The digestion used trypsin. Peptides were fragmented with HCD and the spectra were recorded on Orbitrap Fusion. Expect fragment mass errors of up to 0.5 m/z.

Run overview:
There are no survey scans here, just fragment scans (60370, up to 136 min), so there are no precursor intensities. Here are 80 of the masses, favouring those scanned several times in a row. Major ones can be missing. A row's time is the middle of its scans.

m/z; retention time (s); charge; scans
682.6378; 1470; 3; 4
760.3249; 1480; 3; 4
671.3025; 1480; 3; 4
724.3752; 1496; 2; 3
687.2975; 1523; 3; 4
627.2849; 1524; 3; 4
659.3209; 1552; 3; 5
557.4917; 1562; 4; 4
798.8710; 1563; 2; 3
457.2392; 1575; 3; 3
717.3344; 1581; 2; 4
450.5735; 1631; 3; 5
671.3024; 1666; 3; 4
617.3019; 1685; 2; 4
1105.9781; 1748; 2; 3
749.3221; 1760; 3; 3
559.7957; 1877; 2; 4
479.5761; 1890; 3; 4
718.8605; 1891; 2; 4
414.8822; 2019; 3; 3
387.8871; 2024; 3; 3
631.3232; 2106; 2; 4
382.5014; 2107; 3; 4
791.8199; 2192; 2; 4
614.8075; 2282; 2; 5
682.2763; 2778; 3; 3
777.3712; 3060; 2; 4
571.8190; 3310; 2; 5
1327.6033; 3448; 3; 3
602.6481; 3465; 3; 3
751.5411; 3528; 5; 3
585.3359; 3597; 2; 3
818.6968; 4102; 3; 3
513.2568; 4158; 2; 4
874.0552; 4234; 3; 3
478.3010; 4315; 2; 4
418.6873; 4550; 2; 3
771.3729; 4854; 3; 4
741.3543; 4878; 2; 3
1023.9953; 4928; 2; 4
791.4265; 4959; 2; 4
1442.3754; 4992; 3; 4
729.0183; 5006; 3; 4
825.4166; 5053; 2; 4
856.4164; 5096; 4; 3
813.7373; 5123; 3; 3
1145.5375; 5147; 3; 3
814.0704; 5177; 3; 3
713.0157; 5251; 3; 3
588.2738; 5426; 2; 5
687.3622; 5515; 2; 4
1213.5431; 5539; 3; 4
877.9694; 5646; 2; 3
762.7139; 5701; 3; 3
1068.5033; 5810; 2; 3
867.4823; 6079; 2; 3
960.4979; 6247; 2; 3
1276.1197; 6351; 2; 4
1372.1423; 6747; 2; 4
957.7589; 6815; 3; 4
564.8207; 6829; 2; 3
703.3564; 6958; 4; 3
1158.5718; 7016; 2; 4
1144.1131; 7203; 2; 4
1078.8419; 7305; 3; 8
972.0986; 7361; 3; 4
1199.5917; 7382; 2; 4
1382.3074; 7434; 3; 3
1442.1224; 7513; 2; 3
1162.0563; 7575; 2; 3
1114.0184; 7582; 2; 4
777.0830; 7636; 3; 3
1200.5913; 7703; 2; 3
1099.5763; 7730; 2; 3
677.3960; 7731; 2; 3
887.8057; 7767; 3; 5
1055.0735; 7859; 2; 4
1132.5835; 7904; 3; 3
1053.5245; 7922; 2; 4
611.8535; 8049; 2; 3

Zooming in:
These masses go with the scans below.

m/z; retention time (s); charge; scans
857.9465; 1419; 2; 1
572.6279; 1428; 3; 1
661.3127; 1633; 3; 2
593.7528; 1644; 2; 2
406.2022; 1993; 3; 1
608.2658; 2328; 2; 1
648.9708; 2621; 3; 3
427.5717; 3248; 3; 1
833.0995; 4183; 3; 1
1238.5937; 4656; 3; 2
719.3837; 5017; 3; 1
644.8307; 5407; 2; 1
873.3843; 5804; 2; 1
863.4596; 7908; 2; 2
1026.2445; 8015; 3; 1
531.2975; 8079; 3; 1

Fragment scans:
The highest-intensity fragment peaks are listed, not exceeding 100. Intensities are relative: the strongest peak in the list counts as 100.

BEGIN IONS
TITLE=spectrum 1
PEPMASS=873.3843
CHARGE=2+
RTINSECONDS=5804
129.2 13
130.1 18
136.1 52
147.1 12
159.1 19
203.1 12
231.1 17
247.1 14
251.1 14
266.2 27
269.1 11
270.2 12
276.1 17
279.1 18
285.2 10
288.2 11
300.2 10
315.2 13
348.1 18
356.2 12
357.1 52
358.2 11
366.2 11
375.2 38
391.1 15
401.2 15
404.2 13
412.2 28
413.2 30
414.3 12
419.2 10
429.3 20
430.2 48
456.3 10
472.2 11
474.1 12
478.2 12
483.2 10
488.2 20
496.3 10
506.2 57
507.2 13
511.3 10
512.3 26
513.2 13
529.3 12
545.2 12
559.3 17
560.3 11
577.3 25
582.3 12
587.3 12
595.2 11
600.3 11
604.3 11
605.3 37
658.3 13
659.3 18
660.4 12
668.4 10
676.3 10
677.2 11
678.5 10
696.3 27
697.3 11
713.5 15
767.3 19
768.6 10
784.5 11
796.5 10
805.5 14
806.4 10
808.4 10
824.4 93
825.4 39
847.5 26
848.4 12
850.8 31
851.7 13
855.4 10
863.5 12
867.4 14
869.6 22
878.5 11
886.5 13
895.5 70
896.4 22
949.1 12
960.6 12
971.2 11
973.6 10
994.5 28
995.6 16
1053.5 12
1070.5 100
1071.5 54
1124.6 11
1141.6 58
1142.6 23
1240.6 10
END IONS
Sequences that fit:
- DDSGMVAPSNIFHQPM [99%]
Annotated peaks:
  203.1 a2
  231.1 b2
  247.1 y2
  300.2 b3-H2O
  357.1 b4-H2O or y3-H2O
  375.2 b4 or y3
  478.2 a5
  488.2 b5-H2O
  506.2 b5
  507.2 b5 isotope
  512.3 y4
  577.3 a6
  587.3 b6-H2O
  605.3 b6
  658.3 b7-H2O
  659.3 y5
  676.3 b7
  886.5 y7
  973.6 y8
  1053.5 y9-NH3
  1070.5 y9
  1071.5 y9 isotope
  1141.6 y10
  1142.6 y10 isotope
  1240.6 y11

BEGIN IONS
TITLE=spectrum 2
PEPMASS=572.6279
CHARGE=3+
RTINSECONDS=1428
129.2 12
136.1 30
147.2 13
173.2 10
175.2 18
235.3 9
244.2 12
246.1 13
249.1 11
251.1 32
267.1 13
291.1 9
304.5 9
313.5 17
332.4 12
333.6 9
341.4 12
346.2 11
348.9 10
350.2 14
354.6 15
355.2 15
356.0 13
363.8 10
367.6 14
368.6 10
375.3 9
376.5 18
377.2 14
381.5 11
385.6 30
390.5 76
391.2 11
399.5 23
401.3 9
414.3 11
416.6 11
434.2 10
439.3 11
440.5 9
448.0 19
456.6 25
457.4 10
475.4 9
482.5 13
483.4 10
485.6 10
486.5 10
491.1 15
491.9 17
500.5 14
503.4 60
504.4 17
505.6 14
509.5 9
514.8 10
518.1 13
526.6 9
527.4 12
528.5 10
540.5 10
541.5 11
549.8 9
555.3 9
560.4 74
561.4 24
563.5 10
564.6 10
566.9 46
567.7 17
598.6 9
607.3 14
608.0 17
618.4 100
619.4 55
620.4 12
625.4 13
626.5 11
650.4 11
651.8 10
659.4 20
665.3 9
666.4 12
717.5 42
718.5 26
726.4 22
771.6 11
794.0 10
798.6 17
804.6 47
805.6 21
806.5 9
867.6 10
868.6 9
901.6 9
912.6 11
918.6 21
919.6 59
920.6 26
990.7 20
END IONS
Sequences that fit:
- RKEPNTAN(deam)SVDISQR [85%]
- RKEPN(deam)TANSVDISQR [10%]
The site of the modification is ambiguous.
Annotated peaks (first sequence):
  175.2 y1
  363.8 b6++
  390.5 y3 or b7-H2O++
  399.5 b7++
  414.3 b3
  500.5 b9++
  503.4 y4
  504.4 y4 isotope
  566.9 prec-H2O+++
  618.4 y5
  625.4 b5
  717.5 y6
  726.4 b6
  771.6 b14++ or y14-H2O++
  804.6 y7
  805.6 y7 isotope
  912.6 b8
  919.6 y8
  920.6 y8 isotope
  990.7 y9

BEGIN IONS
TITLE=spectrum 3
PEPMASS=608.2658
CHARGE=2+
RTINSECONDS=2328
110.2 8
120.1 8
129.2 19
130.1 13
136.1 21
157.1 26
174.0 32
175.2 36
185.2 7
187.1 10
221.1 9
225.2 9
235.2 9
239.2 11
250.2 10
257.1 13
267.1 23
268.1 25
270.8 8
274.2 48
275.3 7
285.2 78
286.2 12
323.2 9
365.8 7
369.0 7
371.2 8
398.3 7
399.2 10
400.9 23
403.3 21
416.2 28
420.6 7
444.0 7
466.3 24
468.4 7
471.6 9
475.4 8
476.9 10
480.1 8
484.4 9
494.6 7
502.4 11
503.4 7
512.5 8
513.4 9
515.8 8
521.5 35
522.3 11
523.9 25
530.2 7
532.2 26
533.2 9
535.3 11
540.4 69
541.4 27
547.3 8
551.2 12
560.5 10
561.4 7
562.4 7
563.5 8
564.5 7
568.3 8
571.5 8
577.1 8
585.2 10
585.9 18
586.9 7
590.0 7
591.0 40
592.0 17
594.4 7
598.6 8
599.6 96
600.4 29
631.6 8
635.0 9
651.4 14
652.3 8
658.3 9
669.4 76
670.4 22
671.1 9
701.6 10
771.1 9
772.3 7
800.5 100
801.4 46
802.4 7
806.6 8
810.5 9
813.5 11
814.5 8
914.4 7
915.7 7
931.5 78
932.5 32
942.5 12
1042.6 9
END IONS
Sequences that fit:
- (fo)-QQMMEHEVR [90%]
Annotated peaks:
  110.2 Imm-H
  129.2 a1
  157.1 b1
  175.2 y1
  267.1 b2-H2O
  268.1 b2-NH3
  270.8 y4++
  274.2 y2
  285.2 b2
  398.3 b3-H2O
  399.2 b3-NH3
  400.9 y6++
  403.3 y3
  416.2 b3
  466.3 y7++
  521.5 b8++ or y8-H2O++
  530.2 b4-NH3
  540.4 y4
  541.4 y4 isotope
  547.3 b4
  599.6 prec-H2O++
  651.4 y5-H2O
  658.3 b5-H2O
  669.4 y5
  670.4 y5 isotope
  800.5 y6
  801.4 y6 isotope
  813.5 b6
  931.5 y7
  932.5 y7 isotope
  942.5 b7
  1042.6 y8-NH3

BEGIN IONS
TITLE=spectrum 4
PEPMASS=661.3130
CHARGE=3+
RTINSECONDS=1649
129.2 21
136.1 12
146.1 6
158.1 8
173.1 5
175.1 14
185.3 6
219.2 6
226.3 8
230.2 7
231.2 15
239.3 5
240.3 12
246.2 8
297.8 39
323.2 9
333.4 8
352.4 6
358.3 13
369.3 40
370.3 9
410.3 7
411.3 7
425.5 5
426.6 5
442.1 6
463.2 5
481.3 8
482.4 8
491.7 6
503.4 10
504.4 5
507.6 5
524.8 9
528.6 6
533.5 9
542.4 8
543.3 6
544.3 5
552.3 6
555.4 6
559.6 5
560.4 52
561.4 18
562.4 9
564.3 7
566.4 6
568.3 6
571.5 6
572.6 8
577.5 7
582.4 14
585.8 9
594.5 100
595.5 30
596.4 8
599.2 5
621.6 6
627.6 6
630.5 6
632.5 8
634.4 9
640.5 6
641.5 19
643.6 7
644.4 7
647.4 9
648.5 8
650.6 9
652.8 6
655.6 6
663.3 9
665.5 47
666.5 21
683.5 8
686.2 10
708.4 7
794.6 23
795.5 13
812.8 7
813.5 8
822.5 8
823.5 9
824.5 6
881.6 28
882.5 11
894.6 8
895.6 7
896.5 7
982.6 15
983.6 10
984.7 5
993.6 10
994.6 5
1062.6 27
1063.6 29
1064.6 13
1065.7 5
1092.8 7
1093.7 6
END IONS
Sequences that fit:
- QKTPGN(deam)GDGGSTSEAPQPPR [98%]
Annotated peaks:
  129.2 b2++
  175.1 y1
  239.3 b2-H2O
  240.3 b2-NH3
  297.8 y5++
  333.4 y6++
  358.3 b3
  369.3 y3
  370.3 y3 isotope
  542.4 b12-H2O++
  585.8 b13-H2O++
  594.5 y5
  595.5 y5 isotope
  665.5 y6
  666.5 y6 isotope
  794.6 y7
  795.5 y7 isotope
  881.6 y8
  882.5 y8 isotope
  982.6 y9
  983.6 y9 isotope

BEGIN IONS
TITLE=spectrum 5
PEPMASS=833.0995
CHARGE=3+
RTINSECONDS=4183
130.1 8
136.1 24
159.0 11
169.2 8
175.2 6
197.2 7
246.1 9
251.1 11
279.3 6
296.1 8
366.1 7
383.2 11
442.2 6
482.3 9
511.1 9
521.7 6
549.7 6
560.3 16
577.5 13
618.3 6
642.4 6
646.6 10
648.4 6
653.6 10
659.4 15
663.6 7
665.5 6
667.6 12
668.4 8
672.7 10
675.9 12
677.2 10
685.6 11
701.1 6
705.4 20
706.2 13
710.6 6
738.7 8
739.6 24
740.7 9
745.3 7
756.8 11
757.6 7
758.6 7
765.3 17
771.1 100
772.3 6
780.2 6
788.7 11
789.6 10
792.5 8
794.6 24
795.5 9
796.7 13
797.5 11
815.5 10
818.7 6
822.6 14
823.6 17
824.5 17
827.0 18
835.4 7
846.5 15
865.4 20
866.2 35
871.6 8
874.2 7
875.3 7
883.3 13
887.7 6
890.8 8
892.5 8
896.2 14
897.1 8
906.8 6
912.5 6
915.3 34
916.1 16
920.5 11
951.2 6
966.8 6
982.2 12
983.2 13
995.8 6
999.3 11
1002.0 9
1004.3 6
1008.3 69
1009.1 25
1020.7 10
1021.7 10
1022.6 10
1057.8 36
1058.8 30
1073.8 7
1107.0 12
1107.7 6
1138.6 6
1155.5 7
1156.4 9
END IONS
Sequences that fit:
- DAPVVWVHDGERDHPTIALVNR isolated at M+1 [99%]
Annotated peaks:
  175.2 y1
  383.2 b4
  482.3 b5
  577.5 y15+++
  646.6 y11++
  685.6 y6
  738.7 b13++ or y19+++
  739.6 y13++
  771.1 y20+++
  827.0 prec-H2O+++
  883.3 y8
  915.3 y16++
  1008.3 y17++
  1020.7 y9
  1057.8 y18++
  1107.0 y19++
  1155.5 y20++

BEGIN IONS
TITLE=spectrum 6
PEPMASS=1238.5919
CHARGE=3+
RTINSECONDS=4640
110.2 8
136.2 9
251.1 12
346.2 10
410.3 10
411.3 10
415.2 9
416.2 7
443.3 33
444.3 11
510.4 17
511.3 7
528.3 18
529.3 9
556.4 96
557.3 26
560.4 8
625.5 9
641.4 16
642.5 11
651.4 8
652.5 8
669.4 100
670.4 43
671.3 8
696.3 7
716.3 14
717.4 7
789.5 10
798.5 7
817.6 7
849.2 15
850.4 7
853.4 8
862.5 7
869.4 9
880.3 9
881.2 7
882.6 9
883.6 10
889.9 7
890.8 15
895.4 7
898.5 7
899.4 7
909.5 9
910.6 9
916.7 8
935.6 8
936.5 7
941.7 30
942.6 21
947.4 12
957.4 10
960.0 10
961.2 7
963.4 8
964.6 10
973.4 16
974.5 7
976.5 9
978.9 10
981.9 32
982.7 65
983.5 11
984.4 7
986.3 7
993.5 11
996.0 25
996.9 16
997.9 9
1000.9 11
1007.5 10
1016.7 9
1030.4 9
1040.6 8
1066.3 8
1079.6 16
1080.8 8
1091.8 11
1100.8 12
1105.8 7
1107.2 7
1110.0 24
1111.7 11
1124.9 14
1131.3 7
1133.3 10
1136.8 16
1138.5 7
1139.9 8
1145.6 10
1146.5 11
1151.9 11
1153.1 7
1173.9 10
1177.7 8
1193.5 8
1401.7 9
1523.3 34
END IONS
Sequences that fit:
- SFAHLLPSPEPSPEGSYVGQHSQGLGGHYADSYLK isolated at M+1 [35%]
- SFAHLLPSPEPSPEGSYVGQHSQ(deam)GLGGHYADSYLK [10%]
- SFAHLLPSPEPSPEGSYVGQ(deam)HSQGLGGHYADSYLK [10%]
- another sequence or form [45%]
Annotated peaks (first sequence):
  110.2 Imm-H
  136.2 Imm-Y
  443.3 b4
  444.3 b4 isotope
  510.4 y4
  511.3 y4 isotope
  528.3 a5
  556.4 b5
  557.3 b5 isotope
  625.5 y5
  651.4 b6-H2O
  669.4 b6
  670.4 b6 isotope
  696.3 y6
  853.4 b8
  889.9 b17-H2O++
  909.5 y17++
  1040.6 y19++
  1079.6 b10
  1100.8 b21-H2O++
  1136.8 y32+++

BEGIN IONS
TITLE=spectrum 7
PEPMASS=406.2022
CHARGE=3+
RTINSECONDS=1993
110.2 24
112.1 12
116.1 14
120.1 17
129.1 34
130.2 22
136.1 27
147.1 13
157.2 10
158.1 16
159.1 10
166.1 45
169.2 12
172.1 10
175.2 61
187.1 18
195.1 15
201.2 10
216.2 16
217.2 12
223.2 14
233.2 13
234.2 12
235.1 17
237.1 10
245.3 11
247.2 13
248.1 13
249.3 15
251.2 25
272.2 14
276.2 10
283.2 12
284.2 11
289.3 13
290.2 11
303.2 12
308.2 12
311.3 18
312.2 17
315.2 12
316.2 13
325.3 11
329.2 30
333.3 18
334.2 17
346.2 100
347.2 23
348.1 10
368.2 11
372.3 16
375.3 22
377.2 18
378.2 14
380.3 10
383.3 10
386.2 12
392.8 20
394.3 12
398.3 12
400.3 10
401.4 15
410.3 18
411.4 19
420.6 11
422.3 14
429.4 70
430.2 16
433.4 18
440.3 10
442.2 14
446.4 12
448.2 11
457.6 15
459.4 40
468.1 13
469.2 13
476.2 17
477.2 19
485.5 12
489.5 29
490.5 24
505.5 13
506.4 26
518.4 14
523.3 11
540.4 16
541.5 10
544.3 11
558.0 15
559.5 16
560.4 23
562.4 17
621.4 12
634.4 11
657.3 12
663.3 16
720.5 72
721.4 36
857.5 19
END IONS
Sequences that fit:
- VM[+15.9949]LHGCTIGNR [90%]
Annotated peaks:
  110.2 Imm-H
  158.1 y1-NH3
  175.2 y1
  247.2 b2
  289.3 y2
  329.2 b6++
  346.2 y3
  429.4 y8++
  459.4 y4
  559.5 y10++
  560.4 y5
  657.3 b6
  663.3 y6
  720.5 y7
  721.4 y7 isotope
  857.5 y8

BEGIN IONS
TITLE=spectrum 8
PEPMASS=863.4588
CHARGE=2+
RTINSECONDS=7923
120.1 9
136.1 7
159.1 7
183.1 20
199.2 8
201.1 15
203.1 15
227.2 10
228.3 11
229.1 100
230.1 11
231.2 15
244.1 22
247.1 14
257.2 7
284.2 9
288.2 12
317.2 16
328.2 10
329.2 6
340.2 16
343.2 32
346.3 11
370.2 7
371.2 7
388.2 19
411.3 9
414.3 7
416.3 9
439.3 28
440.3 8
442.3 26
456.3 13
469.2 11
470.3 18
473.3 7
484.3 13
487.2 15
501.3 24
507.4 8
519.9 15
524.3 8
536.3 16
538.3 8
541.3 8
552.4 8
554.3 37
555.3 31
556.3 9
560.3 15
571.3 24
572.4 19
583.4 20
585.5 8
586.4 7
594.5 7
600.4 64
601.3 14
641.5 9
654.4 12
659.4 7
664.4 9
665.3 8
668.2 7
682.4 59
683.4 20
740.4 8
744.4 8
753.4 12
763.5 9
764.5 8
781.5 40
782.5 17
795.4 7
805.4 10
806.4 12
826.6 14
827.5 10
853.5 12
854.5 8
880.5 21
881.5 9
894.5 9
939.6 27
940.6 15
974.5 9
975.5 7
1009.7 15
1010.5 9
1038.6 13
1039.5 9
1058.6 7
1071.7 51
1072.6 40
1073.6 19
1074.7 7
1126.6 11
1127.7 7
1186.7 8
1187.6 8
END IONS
Sequences that fit:
- VMGQALPELVDQVVEV [99%]
Annotated peaks:
  203.1 a2
  229.1 y2-H2O
  231.2 b2
  247.1 y2
  288.2 b3
  328.2 y3-H2O
  346.3 y3
  388.2 a4
  416.3 b4
  469.2 b5-H2O
  470.3 b5-NH3
  487.2 b5
  583.4 b6-NH3
  600.4 b6
  601.3 b6 isotope
  826.6 b8
  939.6 b9
  940.6 b9 isotope
  1038.6 b10
  1039.5 b10 isotope
  1126.6 y10
  1127.7 y10 isotope

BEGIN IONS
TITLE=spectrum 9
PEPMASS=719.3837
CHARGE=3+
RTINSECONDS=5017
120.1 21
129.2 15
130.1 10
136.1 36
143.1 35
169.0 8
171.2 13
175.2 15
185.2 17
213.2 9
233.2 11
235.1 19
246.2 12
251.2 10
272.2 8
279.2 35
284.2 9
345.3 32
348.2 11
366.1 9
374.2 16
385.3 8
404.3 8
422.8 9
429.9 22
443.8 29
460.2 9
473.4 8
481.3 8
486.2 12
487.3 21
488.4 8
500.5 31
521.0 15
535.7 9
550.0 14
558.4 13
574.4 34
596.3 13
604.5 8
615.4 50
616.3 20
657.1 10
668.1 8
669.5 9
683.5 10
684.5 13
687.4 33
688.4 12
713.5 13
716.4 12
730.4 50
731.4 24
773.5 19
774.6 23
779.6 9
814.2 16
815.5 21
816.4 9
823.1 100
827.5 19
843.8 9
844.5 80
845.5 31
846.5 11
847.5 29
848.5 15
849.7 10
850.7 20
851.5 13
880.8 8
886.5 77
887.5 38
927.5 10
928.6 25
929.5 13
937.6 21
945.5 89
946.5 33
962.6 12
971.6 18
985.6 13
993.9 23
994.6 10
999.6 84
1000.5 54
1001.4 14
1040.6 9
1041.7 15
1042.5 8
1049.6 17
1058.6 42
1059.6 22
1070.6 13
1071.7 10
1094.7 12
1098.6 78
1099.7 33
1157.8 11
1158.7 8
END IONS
Sequences that fit:
- LDRDSEGLLVLTNDGALQAR [99%]
Annotated peaks:
  175.2 y1
  246.2 y2
  374.2 y3
  385.3 b3
  443.8 b8++
  487.3 y4
  488.4 y4 isotope
  500.5 b9++
  550.0 b10++
  558.4 y5
  615.4 y6
  616.3 y6 isotope
  657.1 b12++
  716.4 b6
  730.4 y7
  731.4 y7 isotope
  773.5 b7
  827.5 y8-NH3
  844.5 y8
  845.5 y8 isotope
  886.5 b8 or y17++
  927.5 y9-H2O
  945.5 y9
  946.5 y9 isotope
  971.6 a9
  999.6 b9
  1000.5 b9 isotope
  1058.6 y10
  1059.6 y10 isotope
  1098.6 b10
  1099.7 b10 isotope
  1157.8 y11
  1158.7 y11 isotope

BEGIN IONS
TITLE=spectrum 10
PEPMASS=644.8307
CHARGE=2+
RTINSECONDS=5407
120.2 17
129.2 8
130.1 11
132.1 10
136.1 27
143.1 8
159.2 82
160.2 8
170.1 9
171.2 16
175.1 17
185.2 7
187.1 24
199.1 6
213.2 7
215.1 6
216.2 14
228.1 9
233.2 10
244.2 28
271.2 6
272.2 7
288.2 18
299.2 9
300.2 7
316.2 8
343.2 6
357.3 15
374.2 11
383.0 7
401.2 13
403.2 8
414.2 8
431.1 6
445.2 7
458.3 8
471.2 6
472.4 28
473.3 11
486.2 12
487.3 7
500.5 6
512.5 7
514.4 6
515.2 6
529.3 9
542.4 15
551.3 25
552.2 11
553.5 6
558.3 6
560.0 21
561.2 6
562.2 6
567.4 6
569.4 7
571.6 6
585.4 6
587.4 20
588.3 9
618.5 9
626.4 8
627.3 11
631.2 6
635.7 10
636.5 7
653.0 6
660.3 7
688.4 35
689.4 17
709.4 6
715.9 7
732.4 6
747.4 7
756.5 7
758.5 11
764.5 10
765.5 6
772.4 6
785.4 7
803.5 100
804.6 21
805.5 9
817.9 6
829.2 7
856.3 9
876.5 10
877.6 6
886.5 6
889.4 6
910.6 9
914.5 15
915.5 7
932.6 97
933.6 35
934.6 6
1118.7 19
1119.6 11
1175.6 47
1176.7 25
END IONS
Sequences that fit:
- IGWEDTDALLR [99%]
Annotated peaks:
  143.1 a2
  159.2 Imm-W
  171.2 b2
  175.1 y1
  271.2 y2-NH3
  288.2 y2
  357.3 b3
  401.2 y3
  458.3 a4
  472.4 y4
  473.3 y4 isotope
  486.2 b4
  560.0 y9++
  569.4 y5-H2O
  587.4 y5
  588.3 y5 isotope
  688.4 y6
  689.4 y6 isotope
  803.5 y7
  804.6 y7 isotope
  914.5 y8-H2O
  932.6 y8
  933.6 y8 isotope
  1118.7 y9
  1119.6 y9 isotope
  1175.6 y10
  1176.7 y10 isotope

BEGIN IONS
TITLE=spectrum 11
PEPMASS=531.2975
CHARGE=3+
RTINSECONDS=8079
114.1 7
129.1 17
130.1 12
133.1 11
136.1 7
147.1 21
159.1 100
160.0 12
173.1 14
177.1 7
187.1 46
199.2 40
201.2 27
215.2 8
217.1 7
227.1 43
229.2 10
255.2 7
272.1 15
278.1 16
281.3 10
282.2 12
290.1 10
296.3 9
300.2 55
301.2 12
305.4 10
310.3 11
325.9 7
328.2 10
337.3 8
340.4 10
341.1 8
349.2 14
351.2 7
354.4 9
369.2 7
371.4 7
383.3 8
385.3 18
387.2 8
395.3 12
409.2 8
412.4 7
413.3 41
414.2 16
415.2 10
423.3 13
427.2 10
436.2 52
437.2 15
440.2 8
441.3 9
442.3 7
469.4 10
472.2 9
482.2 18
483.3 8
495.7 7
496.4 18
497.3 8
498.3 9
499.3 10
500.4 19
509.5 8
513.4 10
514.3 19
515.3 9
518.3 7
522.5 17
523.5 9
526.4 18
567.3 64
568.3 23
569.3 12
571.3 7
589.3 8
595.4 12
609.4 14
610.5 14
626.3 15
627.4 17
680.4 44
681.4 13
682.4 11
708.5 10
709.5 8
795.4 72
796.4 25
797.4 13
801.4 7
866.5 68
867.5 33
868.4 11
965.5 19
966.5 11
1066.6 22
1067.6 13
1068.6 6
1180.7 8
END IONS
Sequences that fit:
- SVLIITVADIMSAMK [99%]
Annotated peaks:
  129.1 y1-H2O
  147.1 y1
  159.1 a2
  187.1 b2
  278.1 y2
  282.2 b3-H2O
  300.2 b3
  349.2 y3
  385.3 a4
  395.3 b4-H2O
  413.3 b4
  414.2 b4 isotope
  436.2 y4
  437.2 y4 isotope
  513.4 b10++
  526.4 b5
  567.3 y5
  568.3 y5 isotope
  609.4 b6-H2O
  627.4 b6
  680.4 y6
  681.4 y6 isotope
  708.5 b7-H2O
  795.4 y7
  796.4 y7 isotope
  866.5 y8
  867.5 y8 isotope
  965.5 y9
  966.5 y9 isotope
  1066.6 y10
  1067.6 y10 isotope

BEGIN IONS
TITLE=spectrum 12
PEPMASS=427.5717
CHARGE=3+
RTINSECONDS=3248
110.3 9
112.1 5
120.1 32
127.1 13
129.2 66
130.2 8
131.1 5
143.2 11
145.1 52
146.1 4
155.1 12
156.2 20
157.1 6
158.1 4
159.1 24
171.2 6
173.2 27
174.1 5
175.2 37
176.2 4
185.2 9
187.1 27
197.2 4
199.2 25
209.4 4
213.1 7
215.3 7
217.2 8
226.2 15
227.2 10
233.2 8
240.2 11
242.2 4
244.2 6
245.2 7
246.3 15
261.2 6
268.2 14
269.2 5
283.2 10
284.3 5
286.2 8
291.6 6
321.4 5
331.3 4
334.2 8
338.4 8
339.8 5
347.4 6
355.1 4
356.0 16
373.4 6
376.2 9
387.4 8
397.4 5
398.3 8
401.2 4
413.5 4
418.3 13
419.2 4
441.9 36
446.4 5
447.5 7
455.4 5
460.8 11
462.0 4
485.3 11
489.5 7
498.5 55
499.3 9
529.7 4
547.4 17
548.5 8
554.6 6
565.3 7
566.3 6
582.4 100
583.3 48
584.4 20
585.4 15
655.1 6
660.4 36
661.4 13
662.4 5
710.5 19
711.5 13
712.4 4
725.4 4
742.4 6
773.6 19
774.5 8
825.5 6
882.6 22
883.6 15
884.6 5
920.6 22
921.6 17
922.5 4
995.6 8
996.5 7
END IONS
Sequences that fit:
- ATILGDKPFYR [99%]
Annotated peaks:
  120.1 Imm-F
  145.1 a2
  155.1 b2-H2O
  173.2 b2
  175.2 y1
  268.2 b3-H2O
  338.4 y2
  356.0 y5++
  413.5 y6++
  441.9 y7++
  485.3 y3
  498.5 y8++
  582.4 y4
  583.3 y4 isotope
  710.5 y5
  825.5 y6
  882.6 y7
  883.6 y7 isotope
  995.6 y8

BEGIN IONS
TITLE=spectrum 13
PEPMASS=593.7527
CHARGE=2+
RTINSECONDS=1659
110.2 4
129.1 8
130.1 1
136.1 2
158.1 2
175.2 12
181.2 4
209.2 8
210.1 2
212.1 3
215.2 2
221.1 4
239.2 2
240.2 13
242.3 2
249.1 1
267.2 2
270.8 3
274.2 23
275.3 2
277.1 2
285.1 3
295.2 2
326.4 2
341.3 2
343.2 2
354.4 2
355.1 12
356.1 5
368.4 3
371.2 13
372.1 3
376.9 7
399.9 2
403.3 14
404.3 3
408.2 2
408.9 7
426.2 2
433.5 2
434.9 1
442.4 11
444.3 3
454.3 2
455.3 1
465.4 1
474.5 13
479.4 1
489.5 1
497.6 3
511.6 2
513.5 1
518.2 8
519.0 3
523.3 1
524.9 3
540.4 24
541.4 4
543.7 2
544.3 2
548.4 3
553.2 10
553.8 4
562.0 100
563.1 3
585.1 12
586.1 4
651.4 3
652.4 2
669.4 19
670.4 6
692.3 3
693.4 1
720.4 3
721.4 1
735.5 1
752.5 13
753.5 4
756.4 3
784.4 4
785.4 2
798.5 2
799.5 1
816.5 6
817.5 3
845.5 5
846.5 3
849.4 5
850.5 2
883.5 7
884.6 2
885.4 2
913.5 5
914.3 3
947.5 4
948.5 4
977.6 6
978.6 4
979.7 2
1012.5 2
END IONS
Compared with scan 3, this peptide measures about 29.03 Da lighter. Shared peaks include that scan's y1, y2, y3, y4 and y5. Moved by the same mass: scan 3's b4 to 518.2, b6 to 784.4, b7 to 913.5.
Sequences that fit:
- (pyro)-QQMM(ox)EHEVR [99%]
Annotated peaks:
  110.2 Imm-H
  175.2 y1
  212.1 a2
  240.2 b2
  274.2 y2
  371.2 b3
  372.1 b3 isotope
  403.3 y3
  404.3 y3 isotope
  474.5 y7++
  518.2 b4
  519.0 b4 isotope
  540.4 y4
  541.4 y4 isotope
  585.1 prec-H2O++
  651.4 y5-H2O
  669.4 y5
  670.4 y5 isotope
  784.4 b6
  785.4 b6 isotope
  816.5 y6
  817.5 y6 isotope
  913.5 b7
  914.3 b7 isotope
  947.5 y7
  1012.5 b8

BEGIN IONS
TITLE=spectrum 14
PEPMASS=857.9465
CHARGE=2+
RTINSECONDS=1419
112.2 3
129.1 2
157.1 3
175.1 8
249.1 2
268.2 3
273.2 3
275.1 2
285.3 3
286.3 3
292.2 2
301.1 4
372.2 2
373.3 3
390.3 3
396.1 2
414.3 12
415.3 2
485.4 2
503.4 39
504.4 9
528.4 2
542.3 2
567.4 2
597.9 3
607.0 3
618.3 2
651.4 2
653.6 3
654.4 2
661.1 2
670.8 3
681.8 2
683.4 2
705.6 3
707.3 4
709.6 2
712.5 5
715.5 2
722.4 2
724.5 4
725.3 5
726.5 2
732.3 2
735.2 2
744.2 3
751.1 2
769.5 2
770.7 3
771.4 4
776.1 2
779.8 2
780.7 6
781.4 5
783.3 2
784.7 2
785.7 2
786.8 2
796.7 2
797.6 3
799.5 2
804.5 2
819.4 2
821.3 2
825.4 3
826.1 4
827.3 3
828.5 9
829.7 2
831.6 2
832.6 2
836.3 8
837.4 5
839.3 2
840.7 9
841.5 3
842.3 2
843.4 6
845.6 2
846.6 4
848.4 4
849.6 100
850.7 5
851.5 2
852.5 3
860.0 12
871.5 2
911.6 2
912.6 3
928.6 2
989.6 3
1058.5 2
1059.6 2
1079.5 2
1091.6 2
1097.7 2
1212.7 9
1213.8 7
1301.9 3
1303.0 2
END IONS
Relative to scan 2, this peptide measures about 0.98 Da lighter. Recurring here: that scan's b3, y1, y4 and y7.
Sequences that fit:
- RKEPNTANSVDISQR [99%]
Annotated peaks:
  175.1 y1
  268.2 b2-NH3
  286.3 y2-NH3
  373.3 y3-NH3
  390.3 y3
  414.3 b3
  415.3 b3 isotope
  503.4 y4
  504.4 y4 isotope
  709.6 b6-NH3
  797.6 b7
  804.5 y7
  989.6 y9
  1212.7 b11
  1213.8 b11 isotope

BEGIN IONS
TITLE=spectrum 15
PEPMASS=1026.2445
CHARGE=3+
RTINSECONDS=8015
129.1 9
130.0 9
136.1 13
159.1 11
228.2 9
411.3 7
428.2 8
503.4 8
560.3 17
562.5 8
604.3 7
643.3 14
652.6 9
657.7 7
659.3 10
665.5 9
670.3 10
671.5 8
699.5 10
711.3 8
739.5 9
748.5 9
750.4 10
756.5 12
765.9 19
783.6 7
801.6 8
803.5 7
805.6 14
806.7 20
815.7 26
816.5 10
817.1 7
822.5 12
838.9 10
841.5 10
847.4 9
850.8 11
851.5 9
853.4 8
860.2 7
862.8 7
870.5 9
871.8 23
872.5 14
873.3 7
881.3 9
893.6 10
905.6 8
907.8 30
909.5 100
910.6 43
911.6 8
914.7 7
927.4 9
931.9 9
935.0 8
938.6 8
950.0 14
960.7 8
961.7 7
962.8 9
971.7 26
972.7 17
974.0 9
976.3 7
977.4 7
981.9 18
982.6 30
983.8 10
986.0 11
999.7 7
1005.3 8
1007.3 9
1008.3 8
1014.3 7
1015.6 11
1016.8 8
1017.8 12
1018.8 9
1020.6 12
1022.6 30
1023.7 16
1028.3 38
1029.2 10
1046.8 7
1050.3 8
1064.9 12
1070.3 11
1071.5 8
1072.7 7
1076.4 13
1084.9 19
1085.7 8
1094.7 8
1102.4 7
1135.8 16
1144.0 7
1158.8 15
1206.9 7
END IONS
Sequences that fit:
- IKQPHVAIQADVDDVLAQLIPLVEAQPR [90%]
Annotated peaks:
  604.3 b5
  699.5 y6
  756.5 b7-H2O
  765.9 b14++
  815.7 b15++
  870.5 b8-NH3
  907.8 b17++
  909.5 y8
  910.6 y8 isotope
  938.6 y17++
  971.7 b18++
  982.6 y27-H2O+++
  1015.6 b9
  1022.6 y9
  1023.7 y9 isotope
  1028.3 b19++
  1084.9 b20++
  1135.8 y10

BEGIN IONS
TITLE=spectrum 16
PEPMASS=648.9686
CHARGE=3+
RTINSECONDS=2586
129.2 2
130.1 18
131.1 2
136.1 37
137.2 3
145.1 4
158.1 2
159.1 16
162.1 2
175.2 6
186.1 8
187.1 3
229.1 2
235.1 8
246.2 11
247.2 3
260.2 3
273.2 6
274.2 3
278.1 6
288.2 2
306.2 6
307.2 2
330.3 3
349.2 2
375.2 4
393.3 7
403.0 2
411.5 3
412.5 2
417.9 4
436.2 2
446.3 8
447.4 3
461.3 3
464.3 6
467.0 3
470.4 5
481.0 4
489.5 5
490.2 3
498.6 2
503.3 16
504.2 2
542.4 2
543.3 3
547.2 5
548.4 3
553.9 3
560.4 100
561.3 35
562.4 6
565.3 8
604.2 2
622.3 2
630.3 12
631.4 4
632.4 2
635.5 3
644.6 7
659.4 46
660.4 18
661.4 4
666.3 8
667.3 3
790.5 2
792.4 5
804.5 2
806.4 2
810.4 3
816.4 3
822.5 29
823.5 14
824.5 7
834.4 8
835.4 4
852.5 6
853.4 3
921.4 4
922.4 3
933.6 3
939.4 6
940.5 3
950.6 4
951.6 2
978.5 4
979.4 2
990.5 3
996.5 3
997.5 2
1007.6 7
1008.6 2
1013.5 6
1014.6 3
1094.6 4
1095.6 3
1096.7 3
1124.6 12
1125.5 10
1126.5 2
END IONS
Sequences that fit: no reliable match

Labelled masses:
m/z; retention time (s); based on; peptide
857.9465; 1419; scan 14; RKEPNTANSVDISQR
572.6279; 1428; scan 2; RKEPNTAN(deam)SVDISQR (site uncertain)
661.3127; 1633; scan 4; QKTPGN(deam)GDGGSTSEAPQPPR
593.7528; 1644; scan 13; (pyro)-QQMM(ox)EHEVR
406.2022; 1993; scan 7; VM[+15.9949]LHGCTIGNR
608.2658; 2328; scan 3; (fo)-QQMMEHEVR
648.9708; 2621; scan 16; unknown
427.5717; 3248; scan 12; ATILGDKPFYR
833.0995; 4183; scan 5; DAPVVWVHDGERDHPTIALVNR isolated at M+1
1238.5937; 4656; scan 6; SFAHLLPSPEPSPEGSYVGQHSQGLGGHYADSYLK isolated at M+1 (only a guess)
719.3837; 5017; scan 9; LDRDSEGLLVLTNDGALQAR
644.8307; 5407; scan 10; IGWEDTDALLR
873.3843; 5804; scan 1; DDSGMVAPSNIFHQPM
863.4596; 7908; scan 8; VMGQALPELVDQVVEV
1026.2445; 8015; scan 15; IKQPHVAIQADVDDVLAQLIPLVEAQPR
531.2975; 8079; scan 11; SVLIITVADIMSAMK